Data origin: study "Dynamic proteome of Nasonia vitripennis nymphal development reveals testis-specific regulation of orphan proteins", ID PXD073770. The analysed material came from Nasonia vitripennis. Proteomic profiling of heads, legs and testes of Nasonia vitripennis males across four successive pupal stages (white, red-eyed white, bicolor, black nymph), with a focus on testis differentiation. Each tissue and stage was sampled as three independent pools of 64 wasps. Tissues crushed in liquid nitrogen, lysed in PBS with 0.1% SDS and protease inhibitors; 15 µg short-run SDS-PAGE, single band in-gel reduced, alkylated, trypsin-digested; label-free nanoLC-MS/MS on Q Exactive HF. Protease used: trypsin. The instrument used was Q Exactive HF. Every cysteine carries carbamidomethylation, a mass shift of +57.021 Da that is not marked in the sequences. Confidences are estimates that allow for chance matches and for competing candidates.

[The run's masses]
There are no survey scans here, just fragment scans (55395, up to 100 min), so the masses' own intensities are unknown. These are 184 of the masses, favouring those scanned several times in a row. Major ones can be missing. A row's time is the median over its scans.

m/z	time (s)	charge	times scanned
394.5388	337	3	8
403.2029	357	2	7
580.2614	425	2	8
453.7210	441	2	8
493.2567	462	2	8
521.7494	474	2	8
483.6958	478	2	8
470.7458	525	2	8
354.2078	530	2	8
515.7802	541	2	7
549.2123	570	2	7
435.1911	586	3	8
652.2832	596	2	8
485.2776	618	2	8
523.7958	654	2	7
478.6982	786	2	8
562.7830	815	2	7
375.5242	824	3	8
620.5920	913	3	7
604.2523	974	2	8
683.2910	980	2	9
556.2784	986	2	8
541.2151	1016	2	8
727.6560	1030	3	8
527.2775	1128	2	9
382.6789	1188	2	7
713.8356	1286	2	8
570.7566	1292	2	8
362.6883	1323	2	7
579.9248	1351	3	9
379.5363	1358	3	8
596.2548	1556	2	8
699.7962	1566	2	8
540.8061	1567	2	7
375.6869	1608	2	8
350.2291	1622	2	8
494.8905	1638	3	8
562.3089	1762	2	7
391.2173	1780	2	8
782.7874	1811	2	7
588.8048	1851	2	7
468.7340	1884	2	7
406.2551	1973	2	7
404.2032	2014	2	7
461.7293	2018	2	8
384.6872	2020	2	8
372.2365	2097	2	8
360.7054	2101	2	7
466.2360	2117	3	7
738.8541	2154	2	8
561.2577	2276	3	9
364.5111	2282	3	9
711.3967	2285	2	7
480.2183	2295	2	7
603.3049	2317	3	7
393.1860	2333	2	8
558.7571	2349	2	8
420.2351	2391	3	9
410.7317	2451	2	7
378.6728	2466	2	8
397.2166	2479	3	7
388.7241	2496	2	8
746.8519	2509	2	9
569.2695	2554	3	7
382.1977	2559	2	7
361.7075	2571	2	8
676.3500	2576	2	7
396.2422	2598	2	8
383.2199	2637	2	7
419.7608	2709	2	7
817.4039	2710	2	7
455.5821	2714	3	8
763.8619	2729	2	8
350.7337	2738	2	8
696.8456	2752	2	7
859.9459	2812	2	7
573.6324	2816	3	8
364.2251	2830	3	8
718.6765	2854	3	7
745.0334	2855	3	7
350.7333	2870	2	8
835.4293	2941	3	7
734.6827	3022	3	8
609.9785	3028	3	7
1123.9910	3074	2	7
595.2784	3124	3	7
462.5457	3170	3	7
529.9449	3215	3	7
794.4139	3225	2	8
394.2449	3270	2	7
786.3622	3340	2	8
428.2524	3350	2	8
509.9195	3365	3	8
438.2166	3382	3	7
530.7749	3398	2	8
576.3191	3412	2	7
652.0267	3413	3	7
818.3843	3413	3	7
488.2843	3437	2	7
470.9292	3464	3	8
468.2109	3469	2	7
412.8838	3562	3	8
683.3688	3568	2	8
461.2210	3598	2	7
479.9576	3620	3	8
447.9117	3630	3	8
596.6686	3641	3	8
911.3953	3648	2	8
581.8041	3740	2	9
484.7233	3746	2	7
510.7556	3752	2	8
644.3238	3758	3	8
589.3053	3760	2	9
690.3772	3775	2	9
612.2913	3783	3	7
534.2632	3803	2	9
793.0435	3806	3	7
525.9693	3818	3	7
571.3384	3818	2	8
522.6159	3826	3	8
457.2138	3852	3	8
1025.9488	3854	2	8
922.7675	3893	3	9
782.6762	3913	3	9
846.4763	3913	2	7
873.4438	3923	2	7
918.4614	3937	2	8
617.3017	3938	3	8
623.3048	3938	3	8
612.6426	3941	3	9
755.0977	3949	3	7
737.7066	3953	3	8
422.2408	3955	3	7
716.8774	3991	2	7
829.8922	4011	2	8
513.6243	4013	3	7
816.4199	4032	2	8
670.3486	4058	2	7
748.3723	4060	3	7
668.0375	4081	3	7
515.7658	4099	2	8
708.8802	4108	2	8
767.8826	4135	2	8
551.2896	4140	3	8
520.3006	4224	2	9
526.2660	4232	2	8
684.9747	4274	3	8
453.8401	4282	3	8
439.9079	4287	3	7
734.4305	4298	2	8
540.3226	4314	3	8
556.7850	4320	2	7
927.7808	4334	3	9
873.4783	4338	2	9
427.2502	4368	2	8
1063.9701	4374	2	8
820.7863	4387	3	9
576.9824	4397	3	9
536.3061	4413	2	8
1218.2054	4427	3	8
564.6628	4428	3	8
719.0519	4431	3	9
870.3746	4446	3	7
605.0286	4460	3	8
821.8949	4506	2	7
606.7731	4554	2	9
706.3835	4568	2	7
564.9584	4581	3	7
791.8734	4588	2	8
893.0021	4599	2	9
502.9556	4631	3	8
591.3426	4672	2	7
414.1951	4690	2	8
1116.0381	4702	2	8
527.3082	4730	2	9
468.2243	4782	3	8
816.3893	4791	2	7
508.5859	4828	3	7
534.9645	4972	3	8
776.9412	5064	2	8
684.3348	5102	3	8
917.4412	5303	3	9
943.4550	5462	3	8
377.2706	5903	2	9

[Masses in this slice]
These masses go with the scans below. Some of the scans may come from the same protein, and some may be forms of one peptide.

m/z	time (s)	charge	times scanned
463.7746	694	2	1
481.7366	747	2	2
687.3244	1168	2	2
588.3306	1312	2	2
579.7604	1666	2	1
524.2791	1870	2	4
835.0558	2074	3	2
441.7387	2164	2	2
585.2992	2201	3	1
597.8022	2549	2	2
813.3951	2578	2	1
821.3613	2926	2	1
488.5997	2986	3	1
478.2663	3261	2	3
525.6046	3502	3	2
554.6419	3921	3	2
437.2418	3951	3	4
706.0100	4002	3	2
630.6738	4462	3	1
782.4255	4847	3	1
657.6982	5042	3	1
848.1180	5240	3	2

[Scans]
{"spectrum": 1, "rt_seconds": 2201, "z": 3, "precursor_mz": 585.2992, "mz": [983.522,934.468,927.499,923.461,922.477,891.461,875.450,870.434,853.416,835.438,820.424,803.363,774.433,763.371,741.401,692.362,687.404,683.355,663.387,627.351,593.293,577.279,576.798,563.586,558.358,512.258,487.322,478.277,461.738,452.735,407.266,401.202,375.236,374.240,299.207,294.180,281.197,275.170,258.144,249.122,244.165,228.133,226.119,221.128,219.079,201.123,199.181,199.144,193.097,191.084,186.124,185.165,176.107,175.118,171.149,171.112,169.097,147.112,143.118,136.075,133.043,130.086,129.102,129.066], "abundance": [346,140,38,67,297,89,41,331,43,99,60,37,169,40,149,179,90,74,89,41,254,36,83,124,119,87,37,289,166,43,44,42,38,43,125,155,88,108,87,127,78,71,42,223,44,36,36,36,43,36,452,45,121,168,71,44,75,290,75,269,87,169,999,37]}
Match: KYTEAVQCSEALVQK
Probability: 99%
Not ruled out: nothing close
Ions assigned:
* 129.102 = y1-H2O
* 130.086 = y1-NH3
* 133.043 = C(cam) immonium
* 136.075 = Y immonium
* 147.112 = y1
* 244.165 = y4 2+
* 258.144 = y2-NH3
* 275.170 = y2
* 374.240 = y3
* 401.202 = int(TEAV)
* 487.322 = y4
* 558.358 = y5
* 593.293 = b5
* 687.404 = y6
* 692.362 = b6
* 774.433 = y7
* 820.424 = b7
* 934.468 = y8

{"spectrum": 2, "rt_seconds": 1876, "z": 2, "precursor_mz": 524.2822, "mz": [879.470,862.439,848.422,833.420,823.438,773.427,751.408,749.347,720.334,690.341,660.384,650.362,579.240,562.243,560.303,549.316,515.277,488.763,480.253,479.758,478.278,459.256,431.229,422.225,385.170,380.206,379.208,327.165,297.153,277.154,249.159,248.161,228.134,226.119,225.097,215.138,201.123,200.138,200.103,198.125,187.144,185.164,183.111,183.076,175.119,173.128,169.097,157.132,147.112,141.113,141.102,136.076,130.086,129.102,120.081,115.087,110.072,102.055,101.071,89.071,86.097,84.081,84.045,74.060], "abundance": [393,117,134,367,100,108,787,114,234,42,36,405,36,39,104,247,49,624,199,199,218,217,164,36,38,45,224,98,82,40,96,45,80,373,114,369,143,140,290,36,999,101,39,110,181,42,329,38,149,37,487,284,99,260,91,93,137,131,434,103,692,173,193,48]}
Match: APQTTAVGFR
Probability: 99%
Not ruled out: nothing close
Ions assigned:
* 74.060 = T immonium
* 84.045 = Q-NH3 immonium
* 101.071 = Q immonium
* 120.081 = F immonium
* 141.102 = a2
* 169.097 = b2
* 175.119 = y1
* 228.134 = int(AVG)
* 297.153 = b3
* 327.165 = int(PQT)
* 379.208 = y3
* 431.229 = y8-H2O 2+
* 478.278 = y4
* 479.758 = y9-H2O 2+
* 480.253 = y9-NH3 2+
* 488.763 = y9 2+
* 515.277 = prec-H2O 2+
* 549.316 = y5
* 650.362 = y6
* 751.408 = y7
* 862.439 = y8-NH3
* 879.470 = y8
Looks chimeric with: TILCTPTGGK (2+), giving y1 147.112, b2 215.138, y5 459.256, y6 560.303, y7 720.334, y8 833.420

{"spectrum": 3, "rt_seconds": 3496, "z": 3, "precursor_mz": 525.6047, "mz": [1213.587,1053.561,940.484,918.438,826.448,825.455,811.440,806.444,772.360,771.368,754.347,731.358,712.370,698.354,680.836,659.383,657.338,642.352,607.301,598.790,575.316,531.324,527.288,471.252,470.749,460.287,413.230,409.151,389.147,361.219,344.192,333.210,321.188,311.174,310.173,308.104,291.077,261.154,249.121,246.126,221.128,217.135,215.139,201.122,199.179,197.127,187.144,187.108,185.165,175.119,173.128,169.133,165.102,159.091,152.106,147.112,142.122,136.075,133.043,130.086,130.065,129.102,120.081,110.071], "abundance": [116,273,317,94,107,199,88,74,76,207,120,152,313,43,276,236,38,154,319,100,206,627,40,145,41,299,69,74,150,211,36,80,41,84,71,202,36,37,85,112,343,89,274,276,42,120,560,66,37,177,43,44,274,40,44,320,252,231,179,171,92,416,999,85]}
Match: ITFCLDLHNQSVK
Probability: 99%
Not ruled out: nothing close
Ions assigned:
* 110.071 = H immonium
* 120.081 = F immonium
* 129.102 = y1-H2O
* 130.086 = y1-NH3
* 133.043 = C(cam) immonium
* 147.112 = y1
* 187.108 = int(SV)
* 187.144 = a2
* 197.127 = b2-H2O
* 215.139 = b2
* 221.128 = int(TF-CO)
* 249.121 = int(TF)
* 308.104 = int(FC)
* 333.210 = y3
* 344.192 = b3-H2O
* 389.147 = int(CLD)
* 409.151 = int(TFC)
* 413.230 = y7 2+
* 470.749 = y8 2+
* 527.288 = y9 2+
* 575.316 = y5
* 598.790 = y10-NH3 2+
* 607.301 = y10 2+
* 680.836 = y11 2+
* 712.370 = y6
* 731.358 = y12 2+
* 825.455 = y7
* 940.484 = y8
* 1053.561 = y9
* 1213.587 = y10

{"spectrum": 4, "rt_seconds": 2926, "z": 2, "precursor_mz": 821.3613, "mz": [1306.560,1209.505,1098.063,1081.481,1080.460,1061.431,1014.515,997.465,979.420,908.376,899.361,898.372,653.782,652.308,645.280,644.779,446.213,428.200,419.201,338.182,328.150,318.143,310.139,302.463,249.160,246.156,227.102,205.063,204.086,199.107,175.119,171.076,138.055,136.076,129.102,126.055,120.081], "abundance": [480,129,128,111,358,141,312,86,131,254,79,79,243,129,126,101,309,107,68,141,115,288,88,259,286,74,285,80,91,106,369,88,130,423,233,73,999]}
Match: STFPETASNNEW(diox)AR
Probability: 85%
Not ruled out: nothing close
Ions assigned:
* 120.081 = F immonium
* 171.076 = b2-H2O
* 175.119 = y1
* 199.107 = int(PE-CO)
* 227.102 = int(PE)
* 246.156 = y2
* 310.139 = int(PET-H2O)
* 318.143 = b3-H2O
* 328.150 = int(PET)
* 446.213 = y3-H2O
* 644.779 = y11-H2O 2+
* 645.280 = b6-H2O
* 653.782 = y11 2+
* 908.376 = y7
* 979.420 = y8
* 1080.460 = y9
* 1209.505 = y10
* 1306.560 = y11

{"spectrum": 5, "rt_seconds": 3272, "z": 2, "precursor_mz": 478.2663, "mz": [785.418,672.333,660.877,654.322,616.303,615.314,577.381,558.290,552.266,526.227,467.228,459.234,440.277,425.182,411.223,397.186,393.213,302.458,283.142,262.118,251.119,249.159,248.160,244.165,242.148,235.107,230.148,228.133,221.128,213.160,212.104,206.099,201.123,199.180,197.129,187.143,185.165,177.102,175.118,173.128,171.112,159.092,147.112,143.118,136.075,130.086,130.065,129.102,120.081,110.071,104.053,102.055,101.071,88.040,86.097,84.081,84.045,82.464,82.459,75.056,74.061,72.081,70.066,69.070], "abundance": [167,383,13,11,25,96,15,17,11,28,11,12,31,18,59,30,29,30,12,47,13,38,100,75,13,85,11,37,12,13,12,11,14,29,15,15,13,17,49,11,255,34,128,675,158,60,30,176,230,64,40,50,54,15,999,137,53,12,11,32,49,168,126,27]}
Match: GIIGGFYTK
Probability: 99%
Not ruled out: nothing close
Ions assigned:
* 74.061 = T immonium
* 84.081 = K-NH3 immonium
* 86.097 = L/I immonium
* 120.081 = F immonium
* 129.102 = y1-H2O
* 130.086 = y1-NH3
* 136.075 = Y immonium
* 143.118 = a2
* 147.112 = y1
* 171.112 = b2
* 228.133 = int(IGG)
* 230.148 = y2-H2O
* 248.160 = y2
* 262.118 = int(GGF)
* 393.213 = y7 2+
* 411.223 = y3
* 425.182 = int(GGFY)
* 558.290 = y4
* 615.314 = y5
* 654.322 = y6-H2O
* 672.333 = y6
* 785.418 = y7

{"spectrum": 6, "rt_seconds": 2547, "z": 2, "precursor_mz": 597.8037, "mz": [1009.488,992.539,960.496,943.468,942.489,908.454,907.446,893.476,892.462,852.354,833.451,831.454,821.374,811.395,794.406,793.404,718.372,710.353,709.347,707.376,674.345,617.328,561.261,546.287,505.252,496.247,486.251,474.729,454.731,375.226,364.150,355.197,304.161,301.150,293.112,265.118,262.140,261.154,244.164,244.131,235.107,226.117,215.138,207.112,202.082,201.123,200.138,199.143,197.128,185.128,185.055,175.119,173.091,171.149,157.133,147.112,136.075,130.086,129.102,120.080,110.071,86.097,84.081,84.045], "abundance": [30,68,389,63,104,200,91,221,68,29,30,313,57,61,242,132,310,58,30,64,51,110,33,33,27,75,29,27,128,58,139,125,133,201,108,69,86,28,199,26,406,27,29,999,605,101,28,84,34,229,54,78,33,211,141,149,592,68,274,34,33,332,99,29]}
Match: AYELTNQLDK
Probability: 99%
Not ruled out: nothing close
Ions assigned:
* 84.045 = E-H2O immonium
* 84.081 = K-NH3 immonium
* 86.097 = L/I immonium
* 129.102 = y1-H2O
* 130.086 = y1-NH3
* 136.075 = Y immonium
* 147.112 = y1
* 197.128 = int(LT-H2O)
* 207.112 = a2
* 215.138 = int(LT)
* 235.107 = b2
* 244.131 = y2-H2O
* 262.140 = y2
* 265.118 = int(YE-CO)
* 293.112 = int(YE)
* 364.150 = b3
* 375.226 = y3
* 486.251 = y4-NH3
* 617.328 = y5
* 718.372 = y6
* 831.454 = y7
* 942.489 = y8-H2O
* 943.468 = y8-NH3
* 960.496 = y8

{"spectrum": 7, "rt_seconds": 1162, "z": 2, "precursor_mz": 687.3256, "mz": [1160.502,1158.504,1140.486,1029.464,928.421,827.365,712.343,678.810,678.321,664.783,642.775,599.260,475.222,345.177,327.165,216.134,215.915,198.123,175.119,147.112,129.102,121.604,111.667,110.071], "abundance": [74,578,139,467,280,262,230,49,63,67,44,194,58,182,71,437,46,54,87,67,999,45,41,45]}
Match: SKETTDIYCTR
Probability: 90%
Not ruled out: nothing close
Ions assigned:
* 175.119 = y1
* 198.123 = b2-H2O
* 216.134 = b2
* 327.165 = b3-H2O
* 345.177 = b3
* 599.260 = y4
* 678.321 = prec-H2O 2+
* 678.810 = prec-NH3 2+
* 712.343 = y5
* 827.365 = y6
* 928.421 = y7
* 1029.464 = y8
* 1158.504 = y9

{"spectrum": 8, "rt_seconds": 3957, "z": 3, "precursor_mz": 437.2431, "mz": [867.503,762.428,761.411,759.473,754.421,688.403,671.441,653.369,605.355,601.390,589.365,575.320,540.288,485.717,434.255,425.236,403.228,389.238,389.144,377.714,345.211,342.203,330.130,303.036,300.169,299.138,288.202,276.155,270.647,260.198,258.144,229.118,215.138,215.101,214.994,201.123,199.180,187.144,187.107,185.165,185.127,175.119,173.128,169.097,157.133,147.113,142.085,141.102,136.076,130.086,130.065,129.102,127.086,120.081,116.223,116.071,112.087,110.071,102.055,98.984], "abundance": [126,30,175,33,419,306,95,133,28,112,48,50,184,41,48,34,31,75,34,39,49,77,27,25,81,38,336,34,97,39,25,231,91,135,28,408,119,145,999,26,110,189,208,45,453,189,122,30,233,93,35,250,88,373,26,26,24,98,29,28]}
Match: DVDLITIHDLR
Probability: 99%
Not ruled out: nothing close
Ions assigned:
* 110.071 = H immonium
* 112.087 = R-NH3 immonium
* 175.119 = y1
* 187.107 = a2
* 215.101 = b2
* 270.647 = y4 2+
* 288.202 = y2
* 330.130 = b3
* 342.203 = int(DLI)
* 377.714 = y6 2+
* 403.228 = y3
* 434.255 = y7 2+
* 540.288 = y4
* 653.369 = y5
* 754.421 = y6
* 867.503 = y7

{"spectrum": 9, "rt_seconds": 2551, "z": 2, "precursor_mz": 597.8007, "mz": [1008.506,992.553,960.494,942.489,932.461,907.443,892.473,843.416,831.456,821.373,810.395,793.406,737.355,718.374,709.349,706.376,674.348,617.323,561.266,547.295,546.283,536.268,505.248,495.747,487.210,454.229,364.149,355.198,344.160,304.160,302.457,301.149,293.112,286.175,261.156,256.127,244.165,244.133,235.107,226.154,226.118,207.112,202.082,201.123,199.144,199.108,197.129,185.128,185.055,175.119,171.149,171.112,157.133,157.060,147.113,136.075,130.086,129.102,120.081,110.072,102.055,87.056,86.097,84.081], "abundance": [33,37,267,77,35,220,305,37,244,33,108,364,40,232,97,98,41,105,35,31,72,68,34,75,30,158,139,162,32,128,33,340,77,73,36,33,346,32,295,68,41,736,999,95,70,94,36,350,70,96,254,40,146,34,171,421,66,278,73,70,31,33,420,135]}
Same precursor as scan 6 and at about the same time. The peaks in common include that scan's b2, b3, y1, y5, y6, y7 and y8.
Match: AYELTNQLDK
Probability: 90%
Not ruled out: nothing close
Ions assigned:
* 84.081 = K-NH3 immonium
* 86.097 = L/I immonium
* 87.056 = N immonium
* 102.055 = E immonium
* 129.102 = y1-H2O
* 130.086 = y1-NH3
* 136.075 = Y immonium
* 147.113 = y1
* 207.112 = a2
* 235.107 = b2
* 364.149 = b3
* 617.323 = y5
* 718.374 = y6
* 831.456 = y7
* 942.489 = y8-H2O
* 960.494 = y8
Looks chimeric with: LATPTYGDLNK (2+), giving b2 185.128, y2 261.156, b3 286.175, y5 546.283, y6 709.349, y7 810.395

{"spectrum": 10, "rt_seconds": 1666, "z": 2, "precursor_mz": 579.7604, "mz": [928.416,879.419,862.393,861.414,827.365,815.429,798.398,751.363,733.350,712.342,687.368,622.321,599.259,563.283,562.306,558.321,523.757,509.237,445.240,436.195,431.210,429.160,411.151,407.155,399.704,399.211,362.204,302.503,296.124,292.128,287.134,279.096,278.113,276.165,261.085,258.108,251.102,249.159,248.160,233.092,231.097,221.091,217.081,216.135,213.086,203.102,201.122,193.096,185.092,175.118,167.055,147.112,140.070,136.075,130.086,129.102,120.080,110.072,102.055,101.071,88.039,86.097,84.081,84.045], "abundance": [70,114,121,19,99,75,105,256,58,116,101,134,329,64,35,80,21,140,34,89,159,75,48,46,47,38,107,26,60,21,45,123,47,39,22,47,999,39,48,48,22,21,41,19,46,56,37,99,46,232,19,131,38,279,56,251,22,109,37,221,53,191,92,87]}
Relative to scan 7, the neutral mass is about 215.13 Da lighter. Shared peaks include scan 7's y1, y4, y5, y6 and y7.
Match: ETTDIYCTR
Probability: 99%
Not ruled out: nothing close
Ions assigned:
* 84.045 = E-H2O immonium
* 86.097 = L/I immonium
* 88.039 = D immonium
* 102.055 = a1
* 136.075 = Y immonium
* 175.118 = y1
* 203.102 = a2
* 213.086 = b2-H2O
* 231.097 = b2
* 276.165 = y2
* 429.160 = b4-H2O
* 431.210 = int(TTDI)
* 436.195 = y3
* 599.259 = y4
* 712.342 = y5
* 827.365 = y6
* 928.416 = y7
Looks chimeric with: DYQELM(ox)NTK (2+), giving y1 147.112, y2 248.160, b2 279.096, y3 362.204, b3 407.155, y4 509.237, y5 622.321, y6 751.363, y7 879.419

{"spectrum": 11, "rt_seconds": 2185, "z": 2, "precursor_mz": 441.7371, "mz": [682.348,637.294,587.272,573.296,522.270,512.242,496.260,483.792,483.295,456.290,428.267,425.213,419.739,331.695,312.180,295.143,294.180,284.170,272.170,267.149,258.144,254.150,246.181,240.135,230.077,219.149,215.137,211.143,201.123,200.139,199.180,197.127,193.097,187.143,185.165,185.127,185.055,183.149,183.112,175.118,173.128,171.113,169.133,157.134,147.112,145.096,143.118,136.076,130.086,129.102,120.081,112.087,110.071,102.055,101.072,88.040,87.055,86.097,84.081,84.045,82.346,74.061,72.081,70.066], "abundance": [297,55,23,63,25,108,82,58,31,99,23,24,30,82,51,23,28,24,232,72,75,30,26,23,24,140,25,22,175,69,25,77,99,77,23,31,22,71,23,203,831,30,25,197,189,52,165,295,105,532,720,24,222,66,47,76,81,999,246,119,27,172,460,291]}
Match: SIGLSYSR
Probability: 99%
Not ruled out: nothing close
Ions assigned:
* 86.097 = L/I immonium
* 112.087 = R-NH3 immonium
* 136.076 = Y immonium
* 173.128 = a2
* 175.118 = y1
* 183.112 = b2-H2O
* 201.123 = b2
* 240.135 = b3-H2O
* 258.144 = b3
* 425.213 = y3
* 512.242 = y4
* 682.348 = y6

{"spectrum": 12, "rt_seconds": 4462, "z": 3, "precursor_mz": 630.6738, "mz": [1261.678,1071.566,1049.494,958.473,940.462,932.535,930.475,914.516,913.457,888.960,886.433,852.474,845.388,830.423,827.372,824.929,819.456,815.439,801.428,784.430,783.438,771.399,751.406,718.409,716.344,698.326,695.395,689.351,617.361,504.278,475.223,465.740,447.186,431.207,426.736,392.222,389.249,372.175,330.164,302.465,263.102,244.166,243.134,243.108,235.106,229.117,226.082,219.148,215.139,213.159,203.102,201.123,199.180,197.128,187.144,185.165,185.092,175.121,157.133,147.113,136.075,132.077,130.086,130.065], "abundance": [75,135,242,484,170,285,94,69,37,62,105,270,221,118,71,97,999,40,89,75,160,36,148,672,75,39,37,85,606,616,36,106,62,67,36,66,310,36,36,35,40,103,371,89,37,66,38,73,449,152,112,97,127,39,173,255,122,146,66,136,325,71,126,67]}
Match: IEEEKDTLLTTLDTLR
Probability: 99%
Not ruled out: nothing close
Ions assigned:
* 175.121 = y1
* 185.092 = int(TT-H2O)
* 201.123 = int(LD-CO)
* 203.102 = int(TT)
* 215.139 = a2
* 229.117 = int(LD)
* 243.134 = b2
* 330.164 = int(DTL)
* 372.175 = b3
* 389.249 = y3
* 504.278 = y4
* 617.361 = y5
* 695.395 = y12 2+
* 718.409 = y6
* 751.406 = y13-NH3 2+
* 815.439 = y14-H2O 2+
* 819.456 = y7
* 827.372 = b7-H2O
* 845.388 = b7
* 888.960 = y15 2+
* 930.475 = a8
* 932.535 = y8
* 940.462 = b8-H2O
* 958.473 = b8
* 1071.566 = b9

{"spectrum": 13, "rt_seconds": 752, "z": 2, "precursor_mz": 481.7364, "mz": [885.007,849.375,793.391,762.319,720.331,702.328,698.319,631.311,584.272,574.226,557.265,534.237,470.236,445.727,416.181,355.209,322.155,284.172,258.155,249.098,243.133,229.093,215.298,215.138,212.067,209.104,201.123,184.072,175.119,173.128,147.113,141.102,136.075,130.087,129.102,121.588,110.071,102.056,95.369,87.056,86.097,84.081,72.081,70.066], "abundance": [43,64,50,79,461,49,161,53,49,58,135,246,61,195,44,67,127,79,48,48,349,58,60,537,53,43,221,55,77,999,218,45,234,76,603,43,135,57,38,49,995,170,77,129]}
Match: LEYSDAHK
Probability: 90%
Not ruled out: nothing close
Ions assigned:
* 84.081 = K-NH3 immonium
* 86.097 = L/I immonium
* 102.056 = E immonium
* 110.071 = H immonium
* 129.102 = y1-H2O
* 130.087 = y1-NH3
* 136.075 = Y immonium
* 147.113 = y1
* 209.104 = int(AH)
* 215.138 = a2
* 243.133 = b2
* 284.172 = y2
* 355.209 = y3
* 416.181 = y7-H2O 2+
* 470.236 = y4
* 557.265 = y5
* 702.328 = y6-H2O
* 720.331 = y6
* 849.375 = y7

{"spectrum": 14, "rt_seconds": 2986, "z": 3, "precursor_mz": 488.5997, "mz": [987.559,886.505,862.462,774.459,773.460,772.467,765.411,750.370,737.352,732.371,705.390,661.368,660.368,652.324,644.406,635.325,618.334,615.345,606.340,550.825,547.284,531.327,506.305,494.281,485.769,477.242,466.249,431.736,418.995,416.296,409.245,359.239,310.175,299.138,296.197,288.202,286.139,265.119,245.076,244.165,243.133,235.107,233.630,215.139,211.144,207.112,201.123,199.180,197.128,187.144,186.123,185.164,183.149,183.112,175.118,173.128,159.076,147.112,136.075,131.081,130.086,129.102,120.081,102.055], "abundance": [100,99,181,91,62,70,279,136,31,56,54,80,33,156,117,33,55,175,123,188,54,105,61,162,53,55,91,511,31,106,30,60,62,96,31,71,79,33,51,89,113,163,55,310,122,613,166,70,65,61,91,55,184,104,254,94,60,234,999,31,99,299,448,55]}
Against scan 6, this peptide measures about 269.18 Da heavier. Recurring here: that scan's b2. Shifted by that mass: that scan's y1 to 416.296 (y3 here), y2 to 531.327 (y4 here), y3 to 644.406 (y5 here), y5 to 886.505 (y7 here), y6 to 987.559 (y8 here).
Match: AYELTNQLDKIR
Probability: 99%
Not ruled out: nothing close
Ions assigned:
* 102.055 = E immonium
* 136.075 = Y immonium
* 175.118 = y1
* 207.112 = a2
* 235.107 = b2
* 288.202 = y2
* 416.296 = y3
* 485.769 = y8-NH3 2+
* 494.281 = y8 2+
* 531.327 = y4
* 550.825 = y9 2+
* 606.340 = y10-H2O 2+
* 615.345 = y10 2+
* 644.406 = y5
* 772.467 = y6
* 886.505 = y7
* 987.559 = y8

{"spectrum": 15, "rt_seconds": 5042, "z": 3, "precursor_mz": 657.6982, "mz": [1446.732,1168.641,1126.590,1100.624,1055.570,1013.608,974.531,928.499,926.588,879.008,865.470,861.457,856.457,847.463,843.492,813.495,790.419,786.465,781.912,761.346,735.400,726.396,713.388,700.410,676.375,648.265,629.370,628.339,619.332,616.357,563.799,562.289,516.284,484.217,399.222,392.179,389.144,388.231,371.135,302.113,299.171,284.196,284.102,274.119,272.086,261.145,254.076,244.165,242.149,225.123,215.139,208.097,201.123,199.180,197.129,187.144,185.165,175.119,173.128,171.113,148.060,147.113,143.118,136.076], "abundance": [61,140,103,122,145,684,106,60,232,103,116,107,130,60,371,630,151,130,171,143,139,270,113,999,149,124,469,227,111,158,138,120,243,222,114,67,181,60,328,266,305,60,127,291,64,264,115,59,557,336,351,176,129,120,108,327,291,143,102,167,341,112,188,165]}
Match: LQGLLDYIDKVHTITLE
Probability: 99%
Not ruled out: nothing close
Ions assigned:
* 136.076 = Y immonium
* 148.060 = y1
* 225.123 = b2-NH3
* 242.149 = b2
* 261.145 = y2
* 284.196 = int(GLL)
* 299.171 = b3
* 392.179 = int(LDY)
* 399.222 = int(GLLD)
* 713.388 = y6
* 847.463 = b15-NH3 2+
* 856.457 = y15-H2O 2+
* 865.470 = y15 2+
* 1055.570 = y9
* 1446.732 = y12

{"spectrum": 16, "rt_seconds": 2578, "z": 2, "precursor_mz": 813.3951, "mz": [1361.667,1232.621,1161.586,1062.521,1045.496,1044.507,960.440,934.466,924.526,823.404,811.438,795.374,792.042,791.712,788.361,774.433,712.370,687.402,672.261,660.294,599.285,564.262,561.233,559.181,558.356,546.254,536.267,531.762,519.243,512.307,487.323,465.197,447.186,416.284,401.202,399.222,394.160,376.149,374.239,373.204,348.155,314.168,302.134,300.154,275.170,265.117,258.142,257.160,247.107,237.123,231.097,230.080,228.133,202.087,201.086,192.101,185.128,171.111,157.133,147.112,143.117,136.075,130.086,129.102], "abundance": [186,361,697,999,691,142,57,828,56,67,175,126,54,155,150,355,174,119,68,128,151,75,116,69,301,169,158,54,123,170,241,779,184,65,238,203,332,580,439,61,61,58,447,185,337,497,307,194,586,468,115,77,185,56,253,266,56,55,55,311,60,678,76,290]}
Relative to scan 1, the neutral mass is about 128.10 Da lighter. The peaks in common include scan 1's y1, y2, y3, y4, y5, y6, y7 and y8. Moved by the same mass: scan 1's b5 to 465.197 (b4 here), b6 to 564.262 (b5 here).
Match: YTEAVQCSEALVQK
Probability: 99%
Not ruled out: nothing close
Ions assigned:
* 129.102 = y1-H2O
* 130.086 = y1-NH3
* 136.075 = Y immonium
* 143.117 = int(AV-CO)
* 147.112 = y1
* 157.133 = int(AL-CO)
* 171.111 = int(AV)
* 185.128 = int(AL)
* 201.086 = int(EA)
* 202.087 = int(EA) iso1
* 228.133 = int(VQ)
* 231.097 = int(TE)
* 237.123 = a2
* 247.107 = b2-H2O
* 257.160 = y2-H2O
* 258.142 = y2-NH3
* 265.117 = b2
* 275.170 = y2
* 300.154 = int(EAV)
* 302.134 = int(TEA)
* 314.168 = int(EAL)
* 374.239 = y3
* 376.149 = b3-H2O
* 394.160 = b3
* 401.202 = int(TEAV)
* 447.186 = b4-H2O
* 465.197 = b4
* 487.323 = y4
* 531.762 = y9 2+
* 536.267 = a5
* 546.254 = b5-H2O
* 558.356 = y5
* 564.262 = b5
* 687.402 = y6
* 774.433 = y7
* 934.466 = y8
* 1044.507 = y9-H2O
* 1045.496 = y9-NH3
* 1062.521 = y9
* 1161.586 = y10
* 1232.621 = y11
* 1361.667 = y12
Looks chimeric with: RNDNVLVLCETYHQDM(ox)SPTK (3+), giving b5 599.285, b6 712.370, b7 811.438, b8 924.526

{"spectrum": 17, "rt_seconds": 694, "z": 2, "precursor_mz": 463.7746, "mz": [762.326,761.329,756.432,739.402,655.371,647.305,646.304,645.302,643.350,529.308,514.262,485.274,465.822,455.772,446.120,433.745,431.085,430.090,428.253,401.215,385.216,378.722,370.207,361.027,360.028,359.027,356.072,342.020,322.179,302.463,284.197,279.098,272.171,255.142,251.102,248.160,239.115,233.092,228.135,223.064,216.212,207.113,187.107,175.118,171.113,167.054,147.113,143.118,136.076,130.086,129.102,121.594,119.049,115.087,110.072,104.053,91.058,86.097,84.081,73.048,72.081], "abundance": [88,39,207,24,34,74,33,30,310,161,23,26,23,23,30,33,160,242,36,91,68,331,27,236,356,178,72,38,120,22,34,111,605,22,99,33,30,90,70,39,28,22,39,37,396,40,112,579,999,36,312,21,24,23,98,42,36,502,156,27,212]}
Match: AVLNKEPR
Probability: 99%
Not ruled out: nothing close
Ions assigned:
* 72.081 = V immonium
* 84.081 = K-NH3 immonium
* 86.097 = L/I immonium
* 143.118 = a2
* 171.113 = b2
* 175.118 = y1
* 228.135 = int(LN)
* 255.142 = y2-NH3
* 272.171 = y2
* 284.197 = b3
* 322.179 = y5 2+
* 370.207 = y6-NH3 2+
* 378.722 = y6 2+
* 401.215 = y3
* 428.253 = y7 2+
* 485.274 = int(LNKE)
* 529.308 = y4
* 643.350 = y5
* 655.371 = b6
* 739.402 = y6-NH3
* 756.432 = y6

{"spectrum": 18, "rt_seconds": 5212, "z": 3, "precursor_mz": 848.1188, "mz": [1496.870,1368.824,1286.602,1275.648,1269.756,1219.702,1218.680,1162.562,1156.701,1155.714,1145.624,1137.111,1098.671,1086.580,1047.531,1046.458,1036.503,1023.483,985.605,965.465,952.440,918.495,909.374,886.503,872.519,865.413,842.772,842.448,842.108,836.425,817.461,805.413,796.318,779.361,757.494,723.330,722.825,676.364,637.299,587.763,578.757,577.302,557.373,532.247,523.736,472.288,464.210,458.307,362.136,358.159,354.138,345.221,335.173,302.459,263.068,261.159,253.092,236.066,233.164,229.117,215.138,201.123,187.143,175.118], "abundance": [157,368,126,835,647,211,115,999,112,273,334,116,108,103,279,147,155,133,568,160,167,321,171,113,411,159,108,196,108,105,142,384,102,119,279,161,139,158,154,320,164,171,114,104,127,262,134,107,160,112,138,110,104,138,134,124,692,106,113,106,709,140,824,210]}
Match: DHTQQDALHQVNGLIDSLVIGLR
Probability: 99%
Not ruled out: nothing close
Ions assigned:
* 175.118 = y1
* 201.123 = int(SL)
* 229.117 = int(ID)
* 253.092 = b2
* 345.221 = y3
* 354.138 = b3
* 458.307 = y4
* 523.736 = b9 2+
* 557.373 = y5
* 578.757 = b10-H2O 2+
* 587.763 = b10 2+
* 637.299 = b11 2+
* 722.825 = b13 2+
* 723.330 = b13 2+ iso1
* 757.494 = y7
* 779.361 = b14 2+
* 796.318 = b7
* 817.461 = y15 2+
* 842.108 = prec-H2O 3+
* 842.448 = prec-NH3 3+
* 872.519 = y8
* 985.605 = y9
* 1046.458 = b9
* 1086.580 = y20-NH3 2+
* 1098.671 = y10
* 1137.111 = y21-NH3 2+
* 1145.624 = y21 2+
* 1155.714 = y11
* 1269.756 = y12
* 1368.824 = y13
* 1496.870 = y14

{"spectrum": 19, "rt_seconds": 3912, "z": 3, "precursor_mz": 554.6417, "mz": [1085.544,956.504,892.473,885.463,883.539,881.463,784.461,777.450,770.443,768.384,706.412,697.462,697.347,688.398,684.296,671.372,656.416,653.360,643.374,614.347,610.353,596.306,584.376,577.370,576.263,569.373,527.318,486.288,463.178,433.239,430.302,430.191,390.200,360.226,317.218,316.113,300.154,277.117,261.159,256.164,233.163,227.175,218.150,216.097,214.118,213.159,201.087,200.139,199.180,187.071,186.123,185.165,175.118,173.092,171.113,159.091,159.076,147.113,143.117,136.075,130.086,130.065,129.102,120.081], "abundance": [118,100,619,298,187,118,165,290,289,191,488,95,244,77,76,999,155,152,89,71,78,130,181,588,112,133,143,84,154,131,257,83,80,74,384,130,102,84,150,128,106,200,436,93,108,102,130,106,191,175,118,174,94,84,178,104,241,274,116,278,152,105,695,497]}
Match: KLGLDSGVDAEFIVAK
Probability: 99%
Not ruled out: nothing close
Ions assigned:
* 120.081 = F immonium
* 129.102 = y1-H2O
* 130.086 = y1-NH3
* 143.117 = int(LG-CO)
* 147.113 = y1
* 159.076 = int(DA-CO)
* 171.113 = int(LG)
* 173.092 = int(AE-CO)
* 185.165 = int(IV-CO)
* 187.071 = int(DA)
* 200.139 = y2-H2O
* 201.087 = int(AE)
* 213.159 = int(IV)
* 218.150 = y2
* 233.163 = int(FI-CO)
* 261.159 = int(FI)
* 277.117 = int(EF)
* 316.113 = int(DAE)
* 317.218 = y3
* 360.226 = int(FIV)
* 390.200 = int(EFI)
* 430.302 = y4
* 463.178 = int(DAEF)
* 527.318 = b5
* 577.370 = y5
* 614.347 = b6
* 643.374 = a7
* 653.360 = b7-H2O
* 671.372 = b7
* 688.398 = y6-H2O
* 706.412 = y6
* 770.443 = b8
* 777.450 = y7
* 885.463 = b9
* 892.473 = y8
* 956.504 = b10
* 1085.544 = b11

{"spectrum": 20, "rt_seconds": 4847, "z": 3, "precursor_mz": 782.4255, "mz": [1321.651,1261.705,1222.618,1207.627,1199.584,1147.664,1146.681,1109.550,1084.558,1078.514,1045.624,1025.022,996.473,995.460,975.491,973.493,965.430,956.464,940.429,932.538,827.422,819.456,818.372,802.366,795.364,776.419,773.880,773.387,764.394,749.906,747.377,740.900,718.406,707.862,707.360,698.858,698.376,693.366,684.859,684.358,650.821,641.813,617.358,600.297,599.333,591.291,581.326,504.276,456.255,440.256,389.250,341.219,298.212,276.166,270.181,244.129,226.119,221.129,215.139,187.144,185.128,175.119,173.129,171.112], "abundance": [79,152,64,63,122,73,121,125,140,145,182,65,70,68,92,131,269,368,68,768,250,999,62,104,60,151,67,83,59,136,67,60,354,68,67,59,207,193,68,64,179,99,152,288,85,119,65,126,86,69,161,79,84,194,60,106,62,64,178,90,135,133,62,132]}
Against scan 12, the neutral mass is about 455.26 Da heavier. The peaks in common include scan 12's y1, y3, y4, y5, y6, y7 and y8. Shifted by that mass: that scan's b2 to 698.376 (b6 here), b3 to 827.422 (b7 here).
Match: DAIRIEEEKDTLLTTLDTLR
Probability: 99%
Not ruled out: nothing close
Ions assigned:
* 175.119 = y1
* 185.128 = int(AI)
* 187.144 = int(TL-CO)
* 215.139 = int(TL)
* 244.129 = y4-NH3 2+
* 276.166 = b5-H2O 2+
* 389.250 = y3
* 456.255 = b4
* 504.276 = y4
* 591.291 = b10-H2O 2+
* 600.297 = b10 2+
* 617.358 = y5
* 641.813 = b11-H2O 2+
* 650.821 = b11 2+
* 698.376 = b6
* 707.360 = b12 2+
* 707.862 = b12 2+ iso1
* 718.406 = y6
* 776.419 = prec-H2O 3+
* 819.456 = y7
* 827.422 = b7
* 932.538 = y8
* 956.464 = b8
* 1045.624 = y9
* 1084.558 = b9
* 1199.584 = b10
* 1261.705 = y11

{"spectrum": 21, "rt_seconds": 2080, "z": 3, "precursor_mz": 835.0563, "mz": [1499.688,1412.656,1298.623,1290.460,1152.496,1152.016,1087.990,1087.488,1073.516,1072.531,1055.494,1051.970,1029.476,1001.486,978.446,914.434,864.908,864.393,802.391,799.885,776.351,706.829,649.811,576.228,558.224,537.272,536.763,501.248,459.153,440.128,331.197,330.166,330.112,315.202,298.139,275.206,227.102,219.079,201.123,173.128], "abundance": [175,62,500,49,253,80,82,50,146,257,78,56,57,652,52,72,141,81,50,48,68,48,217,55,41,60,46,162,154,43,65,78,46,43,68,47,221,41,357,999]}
Match: TVEAM(ox)EVEVSNPEAPNGEEAEKK
Probability: 99%
Not ruled out: nothing close
Ions assigned:
* 173.128 = a2
* 201.123 = b2
* 219.079 = int(AM(ox))
* 227.102 = int(PE)
* 275.206 = y2
* 298.139 = int(PEA)
* 330.166 = b3
* 501.248 = y9 2+
* 536.763 = y10 2+
* 649.811 = y12 2+
* 706.829 = y13 2+
* 776.351 = b7
* 799.885 = y15 2+
* 864.393 = y16 2+
* 978.446 = y18 2+
* 1001.486 = y9
* 1051.970 = y19 2+
* 1055.494 = y10-NH3
* 1072.531 = y10
* 1087.488 = y20 2+
* 1087.990 = y20 2+ iso1
* 1152.016 = y21 2+
* 1298.623 = y12
* 1412.656 = y13
* 1499.688 = y14

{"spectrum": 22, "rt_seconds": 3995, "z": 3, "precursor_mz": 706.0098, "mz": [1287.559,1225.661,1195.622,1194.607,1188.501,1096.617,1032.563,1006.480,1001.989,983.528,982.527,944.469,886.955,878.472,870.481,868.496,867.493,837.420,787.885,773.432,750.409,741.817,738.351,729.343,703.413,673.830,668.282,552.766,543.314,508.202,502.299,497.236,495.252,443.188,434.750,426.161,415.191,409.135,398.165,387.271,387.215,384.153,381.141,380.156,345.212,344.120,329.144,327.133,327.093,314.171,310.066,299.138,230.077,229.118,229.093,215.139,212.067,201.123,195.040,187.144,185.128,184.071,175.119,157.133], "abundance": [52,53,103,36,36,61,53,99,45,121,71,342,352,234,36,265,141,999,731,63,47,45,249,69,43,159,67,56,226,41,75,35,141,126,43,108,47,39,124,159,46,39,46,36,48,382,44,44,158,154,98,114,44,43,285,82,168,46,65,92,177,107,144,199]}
Match: NNDVVVELEDTDRDDVLR
Probability: 99%
Not ruled out: nothing close
Ions assigned:
* 175.119 = y1
* 201.123 = int(VE-CO)
* 212.067 = b2-NH3
* 229.093 = b2
* 229.118 = int(VE)
* 230.077 = int(ND)
* 314.171 = int(DVV)
* 327.093 = b3-NH3
* 329.144 = int(NDV)
* 344.120 = b3
* 387.215 = y6 2+
* 387.271 = y3
* 415.191 = a4
* 426.161 = b4-NH3
* 443.188 = b4
* 495.252 = y8 2+
* 502.299 = y4
* 552.766 = y9 2+
* 673.830 = y11 2+
* 729.343 = y12-H2O 2+
* 738.351 = y12 2+
* 773.432 = y6
* 787.885 = y13 2+
* 837.420 = y14 2+
* 886.955 = y15 2+
* 944.469 = y16 2+

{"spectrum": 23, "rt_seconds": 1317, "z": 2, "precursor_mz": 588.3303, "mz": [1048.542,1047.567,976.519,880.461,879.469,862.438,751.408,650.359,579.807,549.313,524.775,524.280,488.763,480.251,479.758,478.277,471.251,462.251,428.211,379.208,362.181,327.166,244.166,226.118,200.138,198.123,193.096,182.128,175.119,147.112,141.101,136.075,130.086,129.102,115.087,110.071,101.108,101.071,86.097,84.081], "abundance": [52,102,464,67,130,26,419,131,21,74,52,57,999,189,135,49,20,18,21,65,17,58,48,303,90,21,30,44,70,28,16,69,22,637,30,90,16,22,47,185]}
Against scan 2, this peptide measures about 128.10 Da heavier. Recurring here: that scan's y1, y3, y4, y5, y6, y7, y8 and y9 2+.
Match: KAPQTTAVGFR
Probability: 99%
Not ruled out: nothing close
Ions assigned:
* 84.081 = K-NH3 immonium
* 101.071 = Q immonium
* 101.108 = a1
* 175.119 = y1
* 182.128 = b2-H2O
* 198.123 = int(PQ-CO)
* 200.138 = b2
* 226.118 = int(PQ)
* 327.166 = int(PQT)
* 362.181 = y3-NH3
* 379.208 = y3
* 428.211 = int(PQTT)
* 478.277 = y4
* 479.758 = y9-H2O 2+
* 480.251 = y9-NH3 2+
* 488.763 = y9 2+
* 524.280 = y10 2+
* 549.313 = y5
* 579.807 = prec-NH3 2+
* 650.359 = y6
* 751.408 = y7
* 862.438 = y8-NH3
* 879.469 = y8
* 976.519 = y9
* 1047.567 = y10

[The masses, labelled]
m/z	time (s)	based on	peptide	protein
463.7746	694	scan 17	AVLNKEPR	PCI domain-containing protein (A0A7M7G7B9)
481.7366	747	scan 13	LEYSDAHK	PCI domain-containing protein (A0A7M7G7B9)
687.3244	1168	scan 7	SKETTDIYCTR	PCI domain-containing protein (A0A7M7G7B9)
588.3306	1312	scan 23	KAPQTTAVGFR	PCI domain-containing protein (A0A7M7G7B9)
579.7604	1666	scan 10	ETTDIYCTR	PCI domain-containing protein (A0A7M7G7B9)
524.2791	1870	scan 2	APQTTAVGFR	PCI domain-containing protein (A0A7M7G7B9)
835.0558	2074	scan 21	TVEAM(ox)EVEVSNPEAPNGEEAEKK	PCI domain-containing protein (A0A7M7G7B9)
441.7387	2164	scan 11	SIGLSYSR	PCI domain-containing protein (A0A7M7G7B9)
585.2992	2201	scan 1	KYTEAVQCSEALVQK	PCI domain-containing protein (A0A7M7G7B9)
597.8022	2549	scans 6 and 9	AYELTNQLDK	PCI domain-containing protein (A0A7M7G7B9)
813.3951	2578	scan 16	YTEAVQCSEALVQK	PCI domain-containing protein (A0A7M7G7B9)
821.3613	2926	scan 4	STFPETASNNEW(diox)AR	PCI domain-containing protein (A0A7M7G7B9)
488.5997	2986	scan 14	AYELTNQLDKIR	PCI domain-containing protein (A0A7M7G7B9)
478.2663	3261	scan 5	GIIGGFYTK	PCI domain-containing protein (A0A7M7G7B9)
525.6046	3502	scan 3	ITFCLDLHNQSVK	PCI domain-containing protein (A0A7M7G7B9)
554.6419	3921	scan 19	KLGLDSGVDAEFIVAK	PCI domain-containing protein (A0A7M7G7B9)
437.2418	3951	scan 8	DVDLITIHDLR	PCI domain-containing protein (A0A7M7G7B9)
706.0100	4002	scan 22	NNDVVVELEDTDRDDVLR	BAG family molecular chaperone regulator 2 (A0A7M7LJ54)
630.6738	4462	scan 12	IEEEKDTLLTTLDTLR	BAG family molecular chaperone regulator 2 (A0A7M7LJ54)
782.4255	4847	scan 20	DAIRIEEEKDTLLTTLDTLR	BAG family molecular chaperone regulator 2 (A0A7M7LJ54)
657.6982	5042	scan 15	LQGLLDYIDKVHTITLE	BAG family molecular chaperone regulator 2 (A0A7M7LJ54)
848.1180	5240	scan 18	DHTQQDALHQVNGLIDSLVIGLR	BAG family molecular chaperone regulator 2 (A0A7M7LJ54)

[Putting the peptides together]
- Scans 1, 2, 3, 4, 5, 6, 7, 8, 9, 10, 11, 13, 14, 16, 17, 19, 21 and 23: 17 peptides of PCI domain-containing protein (100114055, A0A7M7G7B9). These scans cover residues 7-40, 49-56, 79-87, 143-157, 180-191, 237-250, 263-270, 278-288, 372-379, 388-403, 423-433 and 443-455 of its 497 residues.
- Scans 12, 15, 18, 20 and 22: 5 peptides of BAG family molecular chaperone regulator 2 (A0A7M7LJ54). These scans cover residues 60-97, 118-140 and 188-204 of its 204 residues.